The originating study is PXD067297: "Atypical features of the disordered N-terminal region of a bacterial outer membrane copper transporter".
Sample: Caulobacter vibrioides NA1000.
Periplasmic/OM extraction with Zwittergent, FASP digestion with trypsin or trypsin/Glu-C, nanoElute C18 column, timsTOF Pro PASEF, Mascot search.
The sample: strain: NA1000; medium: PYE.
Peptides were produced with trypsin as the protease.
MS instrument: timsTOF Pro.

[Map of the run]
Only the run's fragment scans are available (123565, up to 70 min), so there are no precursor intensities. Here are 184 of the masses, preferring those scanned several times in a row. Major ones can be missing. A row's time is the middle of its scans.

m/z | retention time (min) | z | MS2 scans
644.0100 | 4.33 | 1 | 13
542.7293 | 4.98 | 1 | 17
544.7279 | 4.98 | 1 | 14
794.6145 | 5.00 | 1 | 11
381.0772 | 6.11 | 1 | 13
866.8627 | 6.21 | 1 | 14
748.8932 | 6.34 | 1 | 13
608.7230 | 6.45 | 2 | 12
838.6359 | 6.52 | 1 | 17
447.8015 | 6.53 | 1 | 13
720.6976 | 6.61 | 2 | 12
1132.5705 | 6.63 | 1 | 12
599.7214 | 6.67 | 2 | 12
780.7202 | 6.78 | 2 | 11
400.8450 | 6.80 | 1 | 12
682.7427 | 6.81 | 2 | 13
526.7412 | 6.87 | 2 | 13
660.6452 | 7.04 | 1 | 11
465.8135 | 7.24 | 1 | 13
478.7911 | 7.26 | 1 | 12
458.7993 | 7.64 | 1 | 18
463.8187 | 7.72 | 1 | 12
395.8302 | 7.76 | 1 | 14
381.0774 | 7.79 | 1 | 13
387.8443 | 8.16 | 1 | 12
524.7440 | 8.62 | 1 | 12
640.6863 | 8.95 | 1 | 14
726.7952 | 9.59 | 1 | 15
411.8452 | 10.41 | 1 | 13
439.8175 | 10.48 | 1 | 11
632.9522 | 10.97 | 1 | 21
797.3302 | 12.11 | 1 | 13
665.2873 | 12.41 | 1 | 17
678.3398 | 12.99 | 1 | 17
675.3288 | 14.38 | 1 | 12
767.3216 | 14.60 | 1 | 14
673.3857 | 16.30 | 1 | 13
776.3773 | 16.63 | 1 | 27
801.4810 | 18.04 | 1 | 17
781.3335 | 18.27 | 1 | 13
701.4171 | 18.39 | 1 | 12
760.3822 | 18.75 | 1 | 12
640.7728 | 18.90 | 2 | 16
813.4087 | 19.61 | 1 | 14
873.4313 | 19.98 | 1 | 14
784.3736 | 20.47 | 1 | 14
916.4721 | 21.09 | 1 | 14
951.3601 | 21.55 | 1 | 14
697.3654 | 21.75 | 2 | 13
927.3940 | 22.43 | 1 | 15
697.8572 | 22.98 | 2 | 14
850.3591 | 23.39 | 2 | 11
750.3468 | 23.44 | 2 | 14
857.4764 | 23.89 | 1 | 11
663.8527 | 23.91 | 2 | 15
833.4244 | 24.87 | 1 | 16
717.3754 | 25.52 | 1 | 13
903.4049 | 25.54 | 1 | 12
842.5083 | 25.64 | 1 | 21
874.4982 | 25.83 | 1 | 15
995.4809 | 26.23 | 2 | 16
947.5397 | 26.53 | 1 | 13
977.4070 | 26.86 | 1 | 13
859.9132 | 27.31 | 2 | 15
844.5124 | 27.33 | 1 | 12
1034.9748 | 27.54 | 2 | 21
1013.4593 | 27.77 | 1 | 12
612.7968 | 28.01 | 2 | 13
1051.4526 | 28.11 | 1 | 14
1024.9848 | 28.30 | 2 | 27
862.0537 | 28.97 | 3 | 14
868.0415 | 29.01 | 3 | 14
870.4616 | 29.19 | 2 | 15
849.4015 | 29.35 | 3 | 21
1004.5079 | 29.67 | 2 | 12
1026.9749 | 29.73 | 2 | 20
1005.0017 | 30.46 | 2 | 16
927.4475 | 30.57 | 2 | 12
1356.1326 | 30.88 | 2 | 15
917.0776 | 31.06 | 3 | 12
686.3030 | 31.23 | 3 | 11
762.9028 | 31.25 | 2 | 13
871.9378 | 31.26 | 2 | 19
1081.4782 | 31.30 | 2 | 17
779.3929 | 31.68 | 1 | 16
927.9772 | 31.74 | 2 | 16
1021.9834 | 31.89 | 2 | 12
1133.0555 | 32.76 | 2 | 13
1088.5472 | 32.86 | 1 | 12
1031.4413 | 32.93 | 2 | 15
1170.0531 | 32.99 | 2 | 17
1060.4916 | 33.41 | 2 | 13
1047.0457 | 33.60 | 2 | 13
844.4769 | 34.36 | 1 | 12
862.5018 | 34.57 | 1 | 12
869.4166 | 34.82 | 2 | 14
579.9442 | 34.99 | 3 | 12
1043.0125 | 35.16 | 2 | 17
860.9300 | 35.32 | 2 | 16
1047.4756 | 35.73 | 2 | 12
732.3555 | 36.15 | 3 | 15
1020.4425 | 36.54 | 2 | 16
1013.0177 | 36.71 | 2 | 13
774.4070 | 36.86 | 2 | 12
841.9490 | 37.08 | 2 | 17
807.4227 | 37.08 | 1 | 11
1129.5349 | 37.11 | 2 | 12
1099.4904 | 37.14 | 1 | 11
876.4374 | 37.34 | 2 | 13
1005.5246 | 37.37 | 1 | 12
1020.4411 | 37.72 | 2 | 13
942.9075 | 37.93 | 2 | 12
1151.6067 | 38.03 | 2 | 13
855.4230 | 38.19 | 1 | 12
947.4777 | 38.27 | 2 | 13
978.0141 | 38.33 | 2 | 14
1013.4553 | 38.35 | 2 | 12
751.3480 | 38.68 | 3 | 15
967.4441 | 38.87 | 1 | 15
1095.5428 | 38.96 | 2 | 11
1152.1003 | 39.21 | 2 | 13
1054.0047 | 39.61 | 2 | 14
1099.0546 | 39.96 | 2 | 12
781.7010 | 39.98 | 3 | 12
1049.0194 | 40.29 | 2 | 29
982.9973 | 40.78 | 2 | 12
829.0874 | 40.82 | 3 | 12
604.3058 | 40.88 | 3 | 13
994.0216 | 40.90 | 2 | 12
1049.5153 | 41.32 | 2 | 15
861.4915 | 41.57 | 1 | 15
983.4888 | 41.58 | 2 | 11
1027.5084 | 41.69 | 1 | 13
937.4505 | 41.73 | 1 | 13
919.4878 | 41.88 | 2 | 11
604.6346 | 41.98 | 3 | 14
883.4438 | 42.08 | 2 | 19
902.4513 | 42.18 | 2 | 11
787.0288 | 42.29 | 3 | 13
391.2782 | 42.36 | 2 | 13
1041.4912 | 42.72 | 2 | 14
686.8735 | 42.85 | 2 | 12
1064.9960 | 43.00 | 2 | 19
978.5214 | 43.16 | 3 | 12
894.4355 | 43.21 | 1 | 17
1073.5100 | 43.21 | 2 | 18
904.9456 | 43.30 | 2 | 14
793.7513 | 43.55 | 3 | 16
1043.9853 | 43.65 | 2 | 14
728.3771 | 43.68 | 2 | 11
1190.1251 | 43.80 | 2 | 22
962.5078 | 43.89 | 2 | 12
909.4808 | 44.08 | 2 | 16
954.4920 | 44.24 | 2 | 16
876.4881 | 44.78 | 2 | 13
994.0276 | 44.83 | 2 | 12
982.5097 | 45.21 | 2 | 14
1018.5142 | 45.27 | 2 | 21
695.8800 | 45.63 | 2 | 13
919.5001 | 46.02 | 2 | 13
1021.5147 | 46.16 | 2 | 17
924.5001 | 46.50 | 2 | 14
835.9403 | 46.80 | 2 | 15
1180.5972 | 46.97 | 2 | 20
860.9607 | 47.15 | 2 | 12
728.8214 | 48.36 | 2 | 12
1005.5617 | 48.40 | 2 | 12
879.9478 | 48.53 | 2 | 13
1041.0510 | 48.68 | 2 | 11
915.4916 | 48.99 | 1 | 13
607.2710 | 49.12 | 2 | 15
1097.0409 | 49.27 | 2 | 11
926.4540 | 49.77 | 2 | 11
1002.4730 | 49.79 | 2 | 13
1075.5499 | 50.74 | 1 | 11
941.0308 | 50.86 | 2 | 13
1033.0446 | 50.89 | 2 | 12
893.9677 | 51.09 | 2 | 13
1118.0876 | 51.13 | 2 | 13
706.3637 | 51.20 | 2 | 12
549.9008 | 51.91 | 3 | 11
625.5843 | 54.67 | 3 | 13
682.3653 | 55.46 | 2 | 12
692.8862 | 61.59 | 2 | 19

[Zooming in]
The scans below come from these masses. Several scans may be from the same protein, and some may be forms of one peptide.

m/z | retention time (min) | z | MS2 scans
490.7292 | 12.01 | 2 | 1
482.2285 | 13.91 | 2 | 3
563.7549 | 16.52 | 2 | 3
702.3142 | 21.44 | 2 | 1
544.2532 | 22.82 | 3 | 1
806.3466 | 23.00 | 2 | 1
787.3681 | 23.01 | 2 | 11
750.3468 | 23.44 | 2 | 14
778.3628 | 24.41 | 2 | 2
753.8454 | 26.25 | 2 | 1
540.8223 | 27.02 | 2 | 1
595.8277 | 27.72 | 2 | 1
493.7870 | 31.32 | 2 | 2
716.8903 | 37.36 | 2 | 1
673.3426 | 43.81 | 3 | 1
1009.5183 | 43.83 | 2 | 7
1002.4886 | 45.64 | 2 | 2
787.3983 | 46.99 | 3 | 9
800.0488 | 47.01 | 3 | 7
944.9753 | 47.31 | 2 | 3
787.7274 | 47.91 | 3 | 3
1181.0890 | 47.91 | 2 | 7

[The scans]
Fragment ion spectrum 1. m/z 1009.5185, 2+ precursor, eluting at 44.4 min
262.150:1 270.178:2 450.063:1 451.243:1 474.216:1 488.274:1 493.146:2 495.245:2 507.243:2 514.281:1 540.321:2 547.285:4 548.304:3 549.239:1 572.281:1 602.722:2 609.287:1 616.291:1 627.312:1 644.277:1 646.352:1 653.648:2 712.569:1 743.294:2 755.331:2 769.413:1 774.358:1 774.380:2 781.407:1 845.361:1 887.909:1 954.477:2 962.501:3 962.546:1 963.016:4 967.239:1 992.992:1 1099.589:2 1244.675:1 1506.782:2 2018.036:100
Top hit: PSSIQGGFNSGNLLVGDISR (high)
Protein: Vitamin B12 receptor (CCNA_01826, A0A0H3C7I0)
Ions assigned: 2018.036 is precursor, 547.285 is y_5, 774.380 is b_8, 646.352 is y_6, 262.150 is y_2, 627.312 is b_7

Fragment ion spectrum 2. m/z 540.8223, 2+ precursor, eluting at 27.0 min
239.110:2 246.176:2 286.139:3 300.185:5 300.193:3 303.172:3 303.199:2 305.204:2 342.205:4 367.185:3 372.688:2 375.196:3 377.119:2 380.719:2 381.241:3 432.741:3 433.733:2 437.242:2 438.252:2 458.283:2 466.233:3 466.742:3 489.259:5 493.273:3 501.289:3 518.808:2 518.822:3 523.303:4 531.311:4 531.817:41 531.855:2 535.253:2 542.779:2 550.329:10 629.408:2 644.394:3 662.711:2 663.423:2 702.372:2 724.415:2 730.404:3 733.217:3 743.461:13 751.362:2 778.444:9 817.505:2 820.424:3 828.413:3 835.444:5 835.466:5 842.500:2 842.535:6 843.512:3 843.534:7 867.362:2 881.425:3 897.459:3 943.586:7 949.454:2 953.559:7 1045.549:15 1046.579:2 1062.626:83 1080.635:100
Top hit: HTVVLIDGVK (very high)
Protein: Vitamin B12 receptor (CCNA_01826, A0A0H3C7I0)
Ions assigned: 1080.635 is precursor, 531.817 is precursor-H2O++, 743.461 is y_7, 550.329 is b_5, 778.444 is b_7, 943.586 is y_9, 843.534 is y_8 isotope, 842.535 is y_8, 835.466 is b_8, 531.311 is y_5, 644.394 is y_6, 286.139 is int IDG, 239.110 is b_2, 663.423 is b_6, 303.199 is y_3, 246.176 is y_2, 437.242 is b_4, 380.719 is b_7-H2O++

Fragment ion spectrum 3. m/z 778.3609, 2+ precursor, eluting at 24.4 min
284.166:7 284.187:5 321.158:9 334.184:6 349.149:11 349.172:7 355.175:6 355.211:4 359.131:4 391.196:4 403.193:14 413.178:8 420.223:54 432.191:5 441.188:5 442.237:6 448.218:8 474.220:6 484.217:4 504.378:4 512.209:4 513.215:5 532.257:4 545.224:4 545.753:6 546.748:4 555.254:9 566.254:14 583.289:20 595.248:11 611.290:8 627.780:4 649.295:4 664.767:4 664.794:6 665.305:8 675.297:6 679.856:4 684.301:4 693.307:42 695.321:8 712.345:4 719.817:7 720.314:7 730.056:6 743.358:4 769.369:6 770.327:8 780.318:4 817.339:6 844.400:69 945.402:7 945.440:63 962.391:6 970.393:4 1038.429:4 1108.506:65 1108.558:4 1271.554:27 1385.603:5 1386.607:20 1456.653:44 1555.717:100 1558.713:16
Top hit: VAGGYYTTD(-h2o)GFSAHK (moderate) / VAGGYYTT(-h2o)DGFSAHK (very low)
Protein: Vitamin B12 receptor (CCNA_01826, A0A0H3C7I0)
Ions assigned for the leading candidate: 1555.717 is precursor, 844.400 is y_8, 1108.506 is y_10, 945.440 is y_9, 420.223 is a_5, 1456.653 is y_14, 693.307 is y_13++, 1271.554 is y_11, 583.289 is a_6, 349.149 is int AGGY, 448.218 is b_5, 611.290 is b_6, 284.166 is y_2, 720.314 is y_14-NH3++, 719.817 is y_14-H2O++, 769.369 is precursor-H2O++, 545.753 is y_10-H2O++, 664.794 is y_12++, 442.237 is y_4, 1385.603 is y_13, 627.780 is y_11-NH3++, 684.301 is y_13-H2O++, 743.358 is y_7, 355.211 is y_3

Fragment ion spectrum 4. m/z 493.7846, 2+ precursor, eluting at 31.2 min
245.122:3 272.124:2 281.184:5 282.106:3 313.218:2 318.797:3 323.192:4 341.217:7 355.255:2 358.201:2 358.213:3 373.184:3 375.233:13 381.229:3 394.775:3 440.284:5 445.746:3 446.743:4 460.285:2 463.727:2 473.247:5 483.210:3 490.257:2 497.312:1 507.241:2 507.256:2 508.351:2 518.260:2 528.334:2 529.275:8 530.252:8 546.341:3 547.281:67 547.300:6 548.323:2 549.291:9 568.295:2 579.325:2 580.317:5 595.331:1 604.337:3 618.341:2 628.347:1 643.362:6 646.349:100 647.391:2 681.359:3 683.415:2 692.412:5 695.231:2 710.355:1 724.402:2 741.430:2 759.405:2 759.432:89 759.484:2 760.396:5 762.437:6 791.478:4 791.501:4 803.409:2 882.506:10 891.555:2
Top hit: NLLVGDISR (very high)
Protein: Vitamin B12 receptor (CCNA_01826, A0A0H3C7I0)
Ions assigned: 646.349 is y_6, 759.432 is y_7, 547.281 is y_5, 375.233 is y_3, 529.275 is y_5-H2O, 530.252 is y_5-NH3, 341.217 is b_3, 440.284 is b_4, 245.122 is y_2-NH3, 313.218 is a_3, 272.124 is int VGD, 490.257 is y_4

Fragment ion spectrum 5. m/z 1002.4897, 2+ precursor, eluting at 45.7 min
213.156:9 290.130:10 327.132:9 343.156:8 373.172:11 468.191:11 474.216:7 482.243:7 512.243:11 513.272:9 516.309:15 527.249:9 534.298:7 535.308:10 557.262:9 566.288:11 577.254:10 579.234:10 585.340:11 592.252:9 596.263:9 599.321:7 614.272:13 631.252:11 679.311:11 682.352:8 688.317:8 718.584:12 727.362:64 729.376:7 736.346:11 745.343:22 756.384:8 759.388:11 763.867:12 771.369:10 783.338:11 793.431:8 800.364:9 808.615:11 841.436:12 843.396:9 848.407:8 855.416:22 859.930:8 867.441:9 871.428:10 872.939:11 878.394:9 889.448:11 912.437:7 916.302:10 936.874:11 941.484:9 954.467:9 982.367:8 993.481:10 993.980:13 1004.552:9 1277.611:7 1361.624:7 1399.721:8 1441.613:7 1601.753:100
Top hit: LNDPSSIQGGFNSGNLLVGD (high)
Protein: Vitamin B12 receptor (CCNA_01826, A0A0H3C7I0)
Ions assigned: 1601.753 is b_16, 727.362 is b_7, 855.416 is b_8, 516.309 is y_5, 614.272 is b_6, 993.980 is precursor-NH3++, 871.428 is y_9-NH3, 290.130 is y_3, 993.481 is precursor-H2O++, 527.249 is b_5, 596.263 is b_6-H2O, 343.156 is b_3, 756.384 is y_8-H2O, 1277.611 is y_13, 912.437 is b_9

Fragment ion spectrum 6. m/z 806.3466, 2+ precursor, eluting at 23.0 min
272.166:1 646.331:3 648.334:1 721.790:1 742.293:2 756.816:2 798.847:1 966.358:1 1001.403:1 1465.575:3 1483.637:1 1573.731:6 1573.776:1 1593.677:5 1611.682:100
Top hit: VAGGYYTTDGFSAHK, carrying a potassium ion in place of a proton (+37.956 Da) at an undetermined site (low)
Protein: Vitamin B12 receptor (CCNA_01826, A0A0H3C7I0), if the peptide is right
Ions assigned: 1611.682 is precursor, 1465.575 is b_14, 646.331 is y_6, 756.816 is y_14++, 1001.403 is y_9, 966.358 is b_9

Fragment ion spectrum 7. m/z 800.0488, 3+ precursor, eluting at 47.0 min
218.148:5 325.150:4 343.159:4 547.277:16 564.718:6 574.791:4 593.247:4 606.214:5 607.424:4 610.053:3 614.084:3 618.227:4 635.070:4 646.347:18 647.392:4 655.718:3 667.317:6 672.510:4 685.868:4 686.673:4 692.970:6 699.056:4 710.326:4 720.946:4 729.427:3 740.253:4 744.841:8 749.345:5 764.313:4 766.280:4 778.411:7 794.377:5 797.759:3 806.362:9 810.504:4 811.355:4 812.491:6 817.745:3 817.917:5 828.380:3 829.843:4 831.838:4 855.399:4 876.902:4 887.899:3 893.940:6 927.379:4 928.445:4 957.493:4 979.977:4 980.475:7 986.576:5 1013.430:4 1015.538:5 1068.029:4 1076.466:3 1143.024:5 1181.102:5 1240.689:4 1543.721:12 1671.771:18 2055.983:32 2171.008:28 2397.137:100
Top hit: unidentified

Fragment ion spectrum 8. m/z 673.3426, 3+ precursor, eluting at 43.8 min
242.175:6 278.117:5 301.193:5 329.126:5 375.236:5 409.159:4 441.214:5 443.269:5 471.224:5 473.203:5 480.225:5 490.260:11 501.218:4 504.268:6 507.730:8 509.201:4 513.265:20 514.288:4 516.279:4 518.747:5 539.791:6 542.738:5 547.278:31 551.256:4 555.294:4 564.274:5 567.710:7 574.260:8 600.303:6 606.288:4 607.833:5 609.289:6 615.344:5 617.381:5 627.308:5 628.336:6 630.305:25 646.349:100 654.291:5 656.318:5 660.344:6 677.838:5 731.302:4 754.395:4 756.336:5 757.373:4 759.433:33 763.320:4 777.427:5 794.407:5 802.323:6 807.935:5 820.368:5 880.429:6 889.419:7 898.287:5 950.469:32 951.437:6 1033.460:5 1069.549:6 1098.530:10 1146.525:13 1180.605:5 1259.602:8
The same neutral mass as scan 1, in a different charge state. Shared peaks include that scan's b_7, y_5 and y_6.
Top hit: PSSIQGGFNSGNLLVGDISR (high)
Protein: Vitamin B12 receptor (CCNA_01826, A0A0H3C7I0)
Ions assigned: 646.349 is y_6, 759.433 is y_7, 547.278 is y_5, 513.265 is b_5, 490.260 is y_4, 1259.602 is b_13, 628.336 is y_6-H2O, 375.236 is y_3, 627.308 is b_7

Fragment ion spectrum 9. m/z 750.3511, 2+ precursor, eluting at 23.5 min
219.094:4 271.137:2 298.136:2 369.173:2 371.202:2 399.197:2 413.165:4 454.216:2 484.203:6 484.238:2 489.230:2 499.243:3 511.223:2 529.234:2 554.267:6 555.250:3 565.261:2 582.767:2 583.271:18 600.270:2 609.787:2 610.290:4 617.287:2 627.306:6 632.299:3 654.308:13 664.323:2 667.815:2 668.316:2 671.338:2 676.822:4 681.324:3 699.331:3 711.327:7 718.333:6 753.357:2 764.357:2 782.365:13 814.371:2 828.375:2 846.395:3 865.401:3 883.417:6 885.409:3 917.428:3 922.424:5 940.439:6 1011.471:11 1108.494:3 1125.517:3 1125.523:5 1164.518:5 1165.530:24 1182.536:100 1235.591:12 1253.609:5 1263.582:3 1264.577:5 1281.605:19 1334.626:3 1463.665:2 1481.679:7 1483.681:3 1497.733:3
Top hit: APEADVAGATGANGVAE (very high)
Protein: Vitamin B12 receptor (CCNA_01826, A0A0H3C7I0)
Ions assigned: 1182.536 is b_14, 1281.605 is b_15, 583.271 is b_6, 654.308 is b_7, 782.365 is b_9, 1011.471 is b_12, 711.327 is b_8, 940.439 is b_11, 883.417 is b_10, 484.203 is b_5, 718.333 is y_8, 1264.577 is b_15-NH3, 1253.609 is a_15, 922.424 is b_11-H2O, 1164.518 is b_14-H2O, 413.165 is int PEAD, 219.094 is y_2, 846.395 is y_10, 1125.517 is b_13, 917.428 is y_11, 865.401 is b_10-H2O, 1334.626 is b_16-H2O, 1263.582 is b_15-H2O, 1108.494 is b_13-NH3, 617.287 is y_7, 298.136 is b_3, 764.357 is b_9-H2O, 369.173 is b_4, 489.230 is y_5, 828.375 is y_10-H2O, 565.261 is b_6-H2O, 271.137 is int NGV

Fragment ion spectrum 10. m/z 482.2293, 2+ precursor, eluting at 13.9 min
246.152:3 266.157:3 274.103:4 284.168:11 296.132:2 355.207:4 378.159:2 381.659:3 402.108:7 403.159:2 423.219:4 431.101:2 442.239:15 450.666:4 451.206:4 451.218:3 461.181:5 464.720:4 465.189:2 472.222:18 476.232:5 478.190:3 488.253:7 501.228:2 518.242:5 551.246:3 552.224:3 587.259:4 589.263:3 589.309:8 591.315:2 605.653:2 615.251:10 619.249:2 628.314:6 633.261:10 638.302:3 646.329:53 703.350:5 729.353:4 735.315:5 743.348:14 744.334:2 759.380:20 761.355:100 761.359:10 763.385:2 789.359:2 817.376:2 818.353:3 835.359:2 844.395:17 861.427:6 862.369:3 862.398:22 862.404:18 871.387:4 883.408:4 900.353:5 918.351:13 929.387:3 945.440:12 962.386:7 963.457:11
Top hit: TTDGFSAHK (very high)
Protein: Vitamin B12 receptor (CCNA_01826, A0A0H3C7I0)
Ions assigned: 646.329 is y_6, 862.404 is y_8, 844.395 is y_8-H2O, 442.239 is y_4, 743.348 is y_7-H2O, 963.457 is precursor, 284.168 is y_2, 761.359 is y_7, 589.309 is y_5, 628.314 is y_6-H2O, 355.207 is y_3, 274.103 is int TDG, 744.334 is y_7-NH3, 296.132 is int SAH

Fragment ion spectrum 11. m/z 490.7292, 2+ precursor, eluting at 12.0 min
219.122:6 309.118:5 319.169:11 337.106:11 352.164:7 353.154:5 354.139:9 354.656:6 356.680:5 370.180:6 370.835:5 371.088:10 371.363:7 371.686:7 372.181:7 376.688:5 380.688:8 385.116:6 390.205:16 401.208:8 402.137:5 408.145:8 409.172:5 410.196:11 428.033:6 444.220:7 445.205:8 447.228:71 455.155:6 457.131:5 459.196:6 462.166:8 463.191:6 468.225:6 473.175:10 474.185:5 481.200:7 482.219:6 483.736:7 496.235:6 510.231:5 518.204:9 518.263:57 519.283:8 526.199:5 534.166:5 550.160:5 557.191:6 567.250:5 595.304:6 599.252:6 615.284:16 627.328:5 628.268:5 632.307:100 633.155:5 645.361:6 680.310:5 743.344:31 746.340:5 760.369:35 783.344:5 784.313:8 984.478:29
Top hit: GYQNAGASGR (very high)
Protein: Vitamin B12 receptor (CCNA_01826, A0A0H3C7I0)
Ions assigned: 632.307 is y_7, 447.228 is y_5, 518.263 is y_6, 760.369 is y_8, 743.344 is y_8-NH3, 615.284 is y_7-NH3, 390.205 is y_4, 319.169 is y_3, 380.688 is y_8++, 371.686 is y_8-H2O++, 372.181 is y_8-NH3++, 482.219 is precursor-NH3++, 463.191 is b_4

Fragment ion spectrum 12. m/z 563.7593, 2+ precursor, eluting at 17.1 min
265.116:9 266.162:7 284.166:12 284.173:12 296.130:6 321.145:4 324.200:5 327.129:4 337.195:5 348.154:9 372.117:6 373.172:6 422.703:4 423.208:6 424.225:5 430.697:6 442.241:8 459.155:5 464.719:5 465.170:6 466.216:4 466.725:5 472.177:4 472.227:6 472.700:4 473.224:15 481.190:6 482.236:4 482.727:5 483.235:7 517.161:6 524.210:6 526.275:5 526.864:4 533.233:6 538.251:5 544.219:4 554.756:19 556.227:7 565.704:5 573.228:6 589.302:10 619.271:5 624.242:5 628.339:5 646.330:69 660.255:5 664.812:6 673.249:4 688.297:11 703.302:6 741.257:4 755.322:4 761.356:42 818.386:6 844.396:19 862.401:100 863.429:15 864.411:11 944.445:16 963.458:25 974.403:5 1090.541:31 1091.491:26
Against scan 10, this peptide measures about 163.06 Da heavier. Recurring here: scan 10's y_2, y_4, y_5, y_6, y_7 and y_8.
Top hit: YTTDGFSAHK (very high)
Protein: Vitamin B12 receptor (CCNA_01826, A0A0H3C7I0)
Ions assigned: 862.401 is y_8, 646.330 is y_6, 761.356 is y_7, 963.458 is y_9, 844.396 is y_8-H2O, 554.756 is precursor-H2O++, 473.224 is y_9-H2O++, 284.173 is y_2, 589.302 is y_5, 348.154 is b_3-H2O, 265.116 is b_2, 442.241 is y_4, 266.162 is y_2-H2O, 481.190 is b_4, 337.195 is y_3-H2O, 424.225 is y_4-H2O, 422.703 is y_8-H2O++, 482.236 is y_9++

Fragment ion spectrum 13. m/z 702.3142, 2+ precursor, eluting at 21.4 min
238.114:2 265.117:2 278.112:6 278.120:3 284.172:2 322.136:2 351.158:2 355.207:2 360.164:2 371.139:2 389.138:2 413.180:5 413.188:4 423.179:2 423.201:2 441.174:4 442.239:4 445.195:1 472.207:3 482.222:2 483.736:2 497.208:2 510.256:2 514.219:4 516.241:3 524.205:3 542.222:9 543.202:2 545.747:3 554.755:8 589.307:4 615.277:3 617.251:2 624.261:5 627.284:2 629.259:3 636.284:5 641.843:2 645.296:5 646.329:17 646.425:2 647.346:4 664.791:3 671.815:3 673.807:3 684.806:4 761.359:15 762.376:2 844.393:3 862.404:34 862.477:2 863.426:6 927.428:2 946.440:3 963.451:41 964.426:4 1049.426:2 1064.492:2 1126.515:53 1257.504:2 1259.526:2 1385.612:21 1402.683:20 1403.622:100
Relative to scan 12, this peptide measures about 277.11 Da heavier. The peaks in common include scan 12's y_2, y_4, y_5, y_6, y_7, y_8 and y_9. Moved by the same mass: that scan's b_2 to 542.222 (b_5 here).
Top hit: GGYYTTDGFSAHK (very high)
Protein: Vitamin B12 receptor (CCNA_01826, A0A0H3C7I0)
Ions assigned: 1403.622 is precursor, 1126.515 is y_10, 963.451 is y_9, 862.404 is y_8, 646.329 is y_6, 761.359 is y_7, 542.222 is b_5, 554.755 is y_10-H2O++, 278.112 is b_3, 645.296 is y_11++, 413.180 is a_4, 636.284 is y_11-H2O++, 441.174 is b_4, 442.239 is y_4, 589.307 is y_5, 664.791 is y_12-H2O++, 673.807 is y_12++, 524.205 is b_5-H2O, 629.259 is b_12++, 844.393 is y_8-H2O, 1049.426 is b_10, 284.172 is y_2, 265.117 is int YT, 355.207 is y_3, 1257.504 is b_12, 482.222 is y_9++

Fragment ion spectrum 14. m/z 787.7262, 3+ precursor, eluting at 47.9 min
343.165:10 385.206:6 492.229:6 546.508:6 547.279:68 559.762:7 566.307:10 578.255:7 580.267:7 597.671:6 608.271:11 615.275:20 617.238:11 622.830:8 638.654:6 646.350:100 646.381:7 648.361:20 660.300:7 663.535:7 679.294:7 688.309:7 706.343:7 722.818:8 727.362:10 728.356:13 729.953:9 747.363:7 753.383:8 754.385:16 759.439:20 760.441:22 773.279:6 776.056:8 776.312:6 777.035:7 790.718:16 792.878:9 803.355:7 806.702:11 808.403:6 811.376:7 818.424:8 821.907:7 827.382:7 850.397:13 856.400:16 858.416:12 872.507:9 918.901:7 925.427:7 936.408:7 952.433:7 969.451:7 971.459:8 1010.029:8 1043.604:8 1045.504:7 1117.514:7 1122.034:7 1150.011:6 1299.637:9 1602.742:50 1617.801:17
Compared with scan 1, this peptide measures about 343.13 Da heavier. Recurring here: that scan's y_5 and y_6. Shifted by that mass: scan 1's b_8 to 1117.514 (b_11 here).
Top hit: LNDPSSIQ(deam)GGFNSGNLLVGDISR (moderate) / LN(deam)DPSSIQGGFNSGNLLVGDISR (very low)
Protein: Vitamin B12 receptor (CCNA_01826, A0A0H3C7I0)
Ions assigned for the leading candidate: 646.350 is y_6, 547.279 is y_5, 1602.742 is b_16, 759.439 is y_7, 1617.801 is y_16-NH3, 856.400 is b_8, 727.362 is b_7, 343.165 is b_3, 872.507 is y_8, 1043.604 is y_10, 1010.029 is y_20++, 622.830 is y_12++, 753.383 is y_15++, 1117.514 is b_11, 952.433 is b_10-H2O, 385.206 is int PSSI

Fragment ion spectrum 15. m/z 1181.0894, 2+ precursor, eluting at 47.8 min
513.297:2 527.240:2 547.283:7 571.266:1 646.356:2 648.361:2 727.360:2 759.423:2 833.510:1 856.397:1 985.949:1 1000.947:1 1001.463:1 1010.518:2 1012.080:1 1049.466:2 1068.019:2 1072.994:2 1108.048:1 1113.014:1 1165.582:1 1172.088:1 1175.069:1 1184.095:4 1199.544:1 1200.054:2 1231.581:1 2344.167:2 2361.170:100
Compared with scan 8, the neutral mass is about 343.16 Da heavier. Shared peaks include scan 8's y_5, y_6 and y_7.
Top hit: LNDPSSIQ(deam)GGFNSGNLLVGDISR (low) / LNDPSSIQGGFNSGNLLVGDISR with an M+1 precursor (very low)
Protein: Vitamin B12 receptor (CCNA_01826, A0A0H3C7I0)
Ions assigned for the leading candidate: 2361.170 is precursor, 547.283 is y_5, 527.240 is b_5, 646.356 is y_6, 727.360 is b_7, 759.423 is y_7, 1172.088 is precursor-H2O++, 856.397 is b_8, 1231.581 is b_12

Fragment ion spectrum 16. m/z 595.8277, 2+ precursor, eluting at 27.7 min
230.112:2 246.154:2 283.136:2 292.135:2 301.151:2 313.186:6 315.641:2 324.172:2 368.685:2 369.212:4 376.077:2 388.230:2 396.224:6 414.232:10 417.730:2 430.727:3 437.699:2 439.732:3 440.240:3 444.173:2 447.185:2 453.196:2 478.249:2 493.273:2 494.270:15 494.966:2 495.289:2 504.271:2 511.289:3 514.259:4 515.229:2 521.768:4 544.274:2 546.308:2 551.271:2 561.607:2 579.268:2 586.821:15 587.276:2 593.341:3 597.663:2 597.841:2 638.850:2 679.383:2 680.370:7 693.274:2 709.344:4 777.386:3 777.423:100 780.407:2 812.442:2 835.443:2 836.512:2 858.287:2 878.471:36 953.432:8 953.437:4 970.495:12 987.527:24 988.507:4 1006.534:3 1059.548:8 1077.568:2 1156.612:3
Top hit: LAQTPSVTFAR (very high)
Protein: Vitamin B12 receptor (CCNA_01826, A0A0H3C7I0)
Ions assigned: 777.423 is y_7, 878.471 is y_8, 494.270 is y_4, 586.821 is precursor-H2O++, 414.232 is b_4, 1059.548 is y_10-H2O, 680.370 is y_6, 313.186 is b_3, 396.224 is b_4-H2O, 988.507 is y_9-H2O, 593.341 is y_5, 439.732 is y_8++, 430.727 is y_8-H2O++, 1006.534 is y_9, 511.289 is b_5, 230.112 is int QT, 246.154 is y_2, 493.273 is b_5-H2O, 679.383 is b_7-H2O, 1077.568 is y_10, 301.151 is int AQT

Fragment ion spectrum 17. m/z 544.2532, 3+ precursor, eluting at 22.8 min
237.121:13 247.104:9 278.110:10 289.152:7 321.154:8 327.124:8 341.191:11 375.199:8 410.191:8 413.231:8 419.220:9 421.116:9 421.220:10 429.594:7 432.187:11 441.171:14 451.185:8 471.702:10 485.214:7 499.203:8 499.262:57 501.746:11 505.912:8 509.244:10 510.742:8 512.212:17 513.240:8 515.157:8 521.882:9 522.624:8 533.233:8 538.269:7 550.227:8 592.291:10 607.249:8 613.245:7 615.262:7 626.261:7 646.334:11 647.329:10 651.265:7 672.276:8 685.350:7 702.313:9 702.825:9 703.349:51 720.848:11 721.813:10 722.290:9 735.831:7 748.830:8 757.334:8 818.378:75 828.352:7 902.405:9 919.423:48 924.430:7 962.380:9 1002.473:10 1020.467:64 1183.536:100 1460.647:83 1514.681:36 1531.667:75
Top hit: VAGGYYTTDGFSAH(cam)K (low) / VAGGYYTTDGFSAHK(cam) (very low)
Protein: Vitamin B12 receptor (CCNA_01826, A0A0H3C7I0), if the peptide is right
Ions assigned for the leading candidate: 1183.536 is y_10, 1460.647 is y_13, 1531.667 is y_14, 818.378 is y_7, 1020.467 is y_9, 499.262 is y_4, 703.349 is y_6, 919.423 is y_8, 1514.681 is y_14-NH3, 341.191 is y_2, 646.334 is y_5, 278.110 is int GGY, 721.813 is y_13-H2O++, 1002.473 is y_9-H2O, 902.405 is y_8-NH3, 702.313 is y_12++, 510.742 is y_9++, 757.334 is y_14-H2O++, 685.350 is y_6-H2O

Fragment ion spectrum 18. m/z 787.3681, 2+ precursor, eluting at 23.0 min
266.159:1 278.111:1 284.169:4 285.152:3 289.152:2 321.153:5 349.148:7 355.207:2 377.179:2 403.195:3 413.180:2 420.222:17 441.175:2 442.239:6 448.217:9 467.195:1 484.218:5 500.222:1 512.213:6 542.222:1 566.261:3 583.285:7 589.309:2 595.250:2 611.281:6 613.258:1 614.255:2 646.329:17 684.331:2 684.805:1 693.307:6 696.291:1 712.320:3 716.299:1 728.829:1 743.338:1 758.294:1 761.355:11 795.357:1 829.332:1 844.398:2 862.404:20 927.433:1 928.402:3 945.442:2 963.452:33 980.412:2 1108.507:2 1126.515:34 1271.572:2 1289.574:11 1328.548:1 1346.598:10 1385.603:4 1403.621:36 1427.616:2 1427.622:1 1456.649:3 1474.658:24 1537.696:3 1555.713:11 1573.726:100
Compared with scan 13, this peptide measures about 170.11 Da heavier. Recurring here: that scan's y_3, y_4, y_5, y_6, y_7, y_8, y_9 and y_10. Moved by the same mass: that scan's b_3 to 448.217 (b_5 here), b_4 to 611.281 (b_6 here), b_12 to 1427.622 (b_14 here).
Top hit: VAGGYYTTDGFSAHK (very high)
Protein: Vitamin B12 receptor (CCNA_01826, A0A0H3C7I0)
Ions assigned: 1573.726 is precursor, 1403.621 is y_13, 1126.515 is y_10, 963.452 is y_9, 1474.658 is y_14, 862.404 is y_8, 420.222 is a_5, 646.329 is y_6, 1289.574 is y_11, 761.355 is y_7, 1346.598 is y_12, 448.217 is b_5, 583.285 is a_6, 349.148 is int AGGY, 611.281 is b_6, 693.307 is y_13-H2O++, 442.239 is y_4, 1385.603 is y_13-H2O, 284.169 is y_2, 285.152 is b_4, 1456.649 is y_14-H2O, 928.402 is b_9, 945.442 is y_9-H2O, 589.309 is y_5, 1271.572 is y_11-H2O, 441.175 is int GGYY, 355.207 is y_3, 1108.507 is y_10-H2O, 844.398 is y_8-H2O, 728.829 is y_14-H2O++, 278.111 is int GGY, 1427.622 is b_14, 266.159 is y_2-H2O

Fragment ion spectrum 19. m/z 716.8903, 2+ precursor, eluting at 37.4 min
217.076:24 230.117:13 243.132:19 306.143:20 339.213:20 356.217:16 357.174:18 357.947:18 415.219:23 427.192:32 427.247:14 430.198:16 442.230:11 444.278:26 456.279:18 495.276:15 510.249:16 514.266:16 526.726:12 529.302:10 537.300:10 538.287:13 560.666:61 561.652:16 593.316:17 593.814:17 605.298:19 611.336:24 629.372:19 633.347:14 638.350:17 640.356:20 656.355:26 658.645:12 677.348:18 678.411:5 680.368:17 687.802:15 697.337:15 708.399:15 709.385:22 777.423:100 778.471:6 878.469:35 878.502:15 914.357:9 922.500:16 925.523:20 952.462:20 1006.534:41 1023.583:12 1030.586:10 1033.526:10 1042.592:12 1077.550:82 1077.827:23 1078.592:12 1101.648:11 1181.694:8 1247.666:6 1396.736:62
Compared with scan 16, the neutral mass is about 242.13 Da heavier. The peaks in common include scan 16's y_6, y_7, y_8, y_9 and y_10. Shifted by that mass: that scan's b_4 to 656.355 (b_6 here).
Top hit: ELLAQTPSVTFAR (very high)
Protein: Vitamin B12 receptor (CCNA_01826, A0A0H3C7I0)
Ions assigned: 777.423 is y_7, 1077.550 is y_10, 1006.534 is y_9, 878.469 is y_8, 656.355 is b_6, 243.132 is b_2, 638.350 is b_6-H2O, 680.368 is y_6, 356.217 is b_3, 922.500 is b_9-NH3, 427.247 is b_4, 538.287 is b_5-NH3, 537.300 is b_5-H2O

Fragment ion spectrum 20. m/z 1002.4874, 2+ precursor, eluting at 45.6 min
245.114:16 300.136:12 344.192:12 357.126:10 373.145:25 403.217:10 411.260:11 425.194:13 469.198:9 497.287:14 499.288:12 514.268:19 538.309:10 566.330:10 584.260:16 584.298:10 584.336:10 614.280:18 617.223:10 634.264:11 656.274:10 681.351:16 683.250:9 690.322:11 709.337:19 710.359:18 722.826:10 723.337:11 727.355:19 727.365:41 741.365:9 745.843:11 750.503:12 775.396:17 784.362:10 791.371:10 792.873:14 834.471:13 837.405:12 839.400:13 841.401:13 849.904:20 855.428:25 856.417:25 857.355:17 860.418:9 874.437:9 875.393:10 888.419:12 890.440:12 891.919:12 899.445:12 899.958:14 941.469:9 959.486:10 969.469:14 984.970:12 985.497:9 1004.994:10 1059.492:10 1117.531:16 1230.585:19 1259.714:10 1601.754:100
Same precursor as scan 5 and at about the same time. The peaks in common include scan 5's b_6, b_7, b_8 and b_16.
Top hit: LNDPSSIQGGFNSGNLLVGD (low)
Protein: Vitamin B12 receptor (CCNA_01826, A0A0H3C7I0), if the peptide is right
Ions assigned: 1601.754 is b_16, 727.365 is b_7, 855.428 is b_8, 1230.585 is b_12, 614.280 is b_6, 969.469 is b_10, 837.405 is b_8-H2O, 403.217 is y_4, 941.469 is a_10

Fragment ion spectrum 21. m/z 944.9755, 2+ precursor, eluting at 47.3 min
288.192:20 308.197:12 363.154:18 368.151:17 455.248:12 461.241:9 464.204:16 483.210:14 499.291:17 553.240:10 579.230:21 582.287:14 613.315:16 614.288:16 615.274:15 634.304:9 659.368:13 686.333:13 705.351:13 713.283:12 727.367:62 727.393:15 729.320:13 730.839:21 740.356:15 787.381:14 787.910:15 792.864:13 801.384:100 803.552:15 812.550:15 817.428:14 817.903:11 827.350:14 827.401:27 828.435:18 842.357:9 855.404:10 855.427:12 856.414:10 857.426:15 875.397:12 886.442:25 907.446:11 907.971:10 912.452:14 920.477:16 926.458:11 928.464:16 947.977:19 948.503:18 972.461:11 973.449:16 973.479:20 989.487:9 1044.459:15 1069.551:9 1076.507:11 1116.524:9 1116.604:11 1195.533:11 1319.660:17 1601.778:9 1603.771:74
Against scan 5, this peptide measures about 115.03 Da lighter. Recurring here: that scan's b_7, b_8, b_9 and b_16.
Top hit: LNDPSSIQGGFNSGNLLVG (high)
Protein: Vitamin B12 receptor (CCNA_01826, A0A0H3C7I0)
Ions assigned: 727.367 is b_7, 288.192 is y_3, 614.288 is b_6, 920.477 is y_9, 912.452 is b_9, 659.368 is y_7, 855.427 is b_8, 1116.524 is b_11, 1601.778 is b_16

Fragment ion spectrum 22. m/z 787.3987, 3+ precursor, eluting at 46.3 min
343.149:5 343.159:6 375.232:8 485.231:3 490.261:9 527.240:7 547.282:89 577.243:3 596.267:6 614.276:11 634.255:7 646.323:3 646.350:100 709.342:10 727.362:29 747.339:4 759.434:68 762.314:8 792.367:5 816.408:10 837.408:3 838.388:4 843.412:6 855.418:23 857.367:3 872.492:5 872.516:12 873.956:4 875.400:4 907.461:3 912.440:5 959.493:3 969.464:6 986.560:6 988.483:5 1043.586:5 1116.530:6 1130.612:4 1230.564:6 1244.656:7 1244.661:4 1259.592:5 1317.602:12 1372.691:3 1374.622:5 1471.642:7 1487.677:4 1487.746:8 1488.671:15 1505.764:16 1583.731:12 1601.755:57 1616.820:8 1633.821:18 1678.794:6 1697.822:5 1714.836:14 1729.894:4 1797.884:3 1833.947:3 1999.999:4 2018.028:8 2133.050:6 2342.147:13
Relative to scan 1, the neutral mass is about 342.15 Da heavier. Recurring here: that scan's y_5 and y_6. Shifted by that mass: scan 1's b_7 to 969.464 (b_10 here), b_8 to 1116.530 (b_11 here).
Top hit: LNDPSSIQGGFNSGNLLVGDISR (very high)
Protein: Vitamin B12 receptor (CCNA_01826, A0A0H3C7I0)
Ions assigned: 646.350 is y_6, 547.282 is y_5, 759.434 is y_7, 1601.755 is b_16, 727.362 is b_7, 855.418 is b_8, 1633.821 is y_16, 1505.764 is y_15, 1488.671 is b_15, 1714.836 is b_17, 1583.731 is b_16-H2O, 1317.602 is b_13, 872.516 is y_8, 614.276 is b_6, 709.342 is b_7-H2O, 490.261 is y_4, 2018.028 is y_20, 1487.746 is y_15-H2O, 375.232 is y_3, 527.240 is b_5, 1471.642 is b_15-NH3, 986.560 is y_9, 969.464 is b_10, 1230.564 is b_12, 343.159 is b_3, 596.267 is b_6-H2O, 2133.050 is y_21, 1116.530 is b_11, 1374.622 is b_14, 912.440 is b_9, 1697.822 is b_17-NH3, 1043.586 is y_10, 1999.999 is y_20-H2O, 873.956 is y_17++, 1130.612 is y_11, 1729.894 is y_17-NH3, 838.388 is b_8-NH3, 1244.661 is y_12, 1833.947 is y_18, 837.408 is b_8-H2O

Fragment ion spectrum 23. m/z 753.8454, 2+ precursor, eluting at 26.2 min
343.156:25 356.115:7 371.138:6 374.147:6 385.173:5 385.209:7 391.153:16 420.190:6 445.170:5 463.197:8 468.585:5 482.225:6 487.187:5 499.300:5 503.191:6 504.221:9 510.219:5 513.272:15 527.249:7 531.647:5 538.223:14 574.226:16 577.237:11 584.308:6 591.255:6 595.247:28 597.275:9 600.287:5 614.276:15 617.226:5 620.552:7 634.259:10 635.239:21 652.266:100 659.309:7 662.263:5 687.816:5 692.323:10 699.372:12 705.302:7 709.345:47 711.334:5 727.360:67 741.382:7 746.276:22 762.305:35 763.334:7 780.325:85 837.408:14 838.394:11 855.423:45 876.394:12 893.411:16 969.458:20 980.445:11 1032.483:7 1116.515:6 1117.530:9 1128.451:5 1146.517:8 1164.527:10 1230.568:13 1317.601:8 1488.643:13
Relative to scan 21, the neutral mass is about 382.26 Da lighter. The peaks in common include scan 21's b_6, b_7, b_8 and b_11. Moved by the same mass: scan 21's y_9 to 538.223 (y_5 here).
Top hit: LNDPSSIQGGFNSGN (very high)
Protein: Vitamin B12 receptor (CCNA_01826, A0A0H3C7I0)
Ions assigned: 652.266 is y_7, 780.325 is y_8, 727.360 is b_7, 709.345 is b_7-H2O, 855.423 is b_8, 762.305 is y_8-H2O, 595.247 is y_6, 343.156 is b_3, 635.239 is y_7-NH3, 969.458 is b_10, 893.411 is y_9, 391.153 is y_4, 614.276 is b_6, 538.223 is y_5, 837.408 is b_8-H2O, 1230.568 is b_12, 876.394 is y_9-NH3, 577.237 is y_6-H2O, 838.394 is b_8-NH3, 980.445 is y_10, 634.259 is y_7-H2O, 1164.527 is y_12, 1146.517 is y_12-H2O, 1317.601 is b_13, 385.209 is int PSSI, 527.249 is b_5, 1116.515 is b_11, 510.219 is b_5-NH3

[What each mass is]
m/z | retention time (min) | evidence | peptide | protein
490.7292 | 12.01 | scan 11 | GYQNAGASGR | Vitamin B12 receptor (A0A0H3C7I0)
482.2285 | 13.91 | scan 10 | TTDGFSAHK | Vitamin B12 receptor (A0A0H3C7I0)
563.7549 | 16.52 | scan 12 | YTTDGFSAHK | Vitamin B12 receptor (A0A0H3C7I0)
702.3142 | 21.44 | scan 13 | GGYYTTDGFSAHK | Vitamin B12 receptor (A0A0H3C7I0)
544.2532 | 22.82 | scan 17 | VAGGYYTTDGFSAH(cam)K (only a guess) | Vitamin B12 receptor (A0A0H3C7I0), if the peptide is right
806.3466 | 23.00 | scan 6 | VAGGYYTTDGFSAHK plus a potassium ion in place of a proton (+37.956 Da), site not determined (only a guess) | Vitamin B12 receptor (A0A0H3C7I0), if the peptide is right
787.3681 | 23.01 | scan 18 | VAGGYYTTDGFSAHK | Vitamin B12 receptor (A0A0H3C7I0)
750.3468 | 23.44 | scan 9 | APEADVAGATGANGVAE | Vitamin B12 receptor (A0A0H3C7I0)
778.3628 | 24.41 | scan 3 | VAGGYYTTD(-h2o)GFSAHK (site uncertain) | Vitamin B12 receptor (A0A0H3C7I0)
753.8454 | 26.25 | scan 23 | LNDPSSIQGGFNSGN | Vitamin B12 receptor (A0A0H3C7I0)
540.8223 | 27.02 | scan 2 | HTVVLIDGVK | Vitamin B12 receptor (A0A0H3C7I0)
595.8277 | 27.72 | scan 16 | LAQTPSVTFAR | Vitamin B12 receptor (A0A0H3C7I0)
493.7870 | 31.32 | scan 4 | NLLVGDISR | Vitamin B12 receptor (A0A0H3C7I0)
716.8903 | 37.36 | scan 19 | ELLAQTPSVTFAR | Vitamin B12 receptor (A0A0H3C7I0)
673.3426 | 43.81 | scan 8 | PSSIQGGFNSGNLLVGDISR | Vitamin B12 receptor (A0A0H3C7I0)
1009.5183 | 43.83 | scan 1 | PSSIQGGFNSGNLLVGDISR | Vitamin B12 receptor (A0A0H3C7I0)
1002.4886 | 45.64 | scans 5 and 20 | LNDPSSIQGGFNSGNLLVGD | Vitamin B12 receptor (A0A0H3C7I0)
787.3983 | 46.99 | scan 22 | LNDPSSIQGGFNSGNLLVGDISR | Vitamin B12 receptor (A0A0H3C7I0)
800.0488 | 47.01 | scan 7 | no label | -
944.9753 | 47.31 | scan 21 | LNDPSSIQGGFNSGNLLVG | Vitamin B12 receptor (A0A0H3C7I0)
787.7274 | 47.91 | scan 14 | LNDPSSIQ(deam)GGFNSGNLLVGDISR (site uncertain) | Vitamin B12 receptor (A0A0H3C7I0)
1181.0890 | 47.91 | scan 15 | LNDPSSIQ(deam)GGFNSGNLLVGDISR (uncertain) | Vitamin B12 receptor (A0A0H3C7I0)

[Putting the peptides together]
- Scans 1, 2, 3, 4, 5, 8, 9, 10, 11, 12, 13, 14, 15, 16, 18, 19, 21, 22 and 23: 15 peptides of Vitamin B12 receptor (CCNA_01826, A0A0H3C7I0). These scans cover residues 27-43, 80-92, 111-143, 206-220 and 227-236 of its 650 residues. Scans 6, 17 and 20 may belong here too.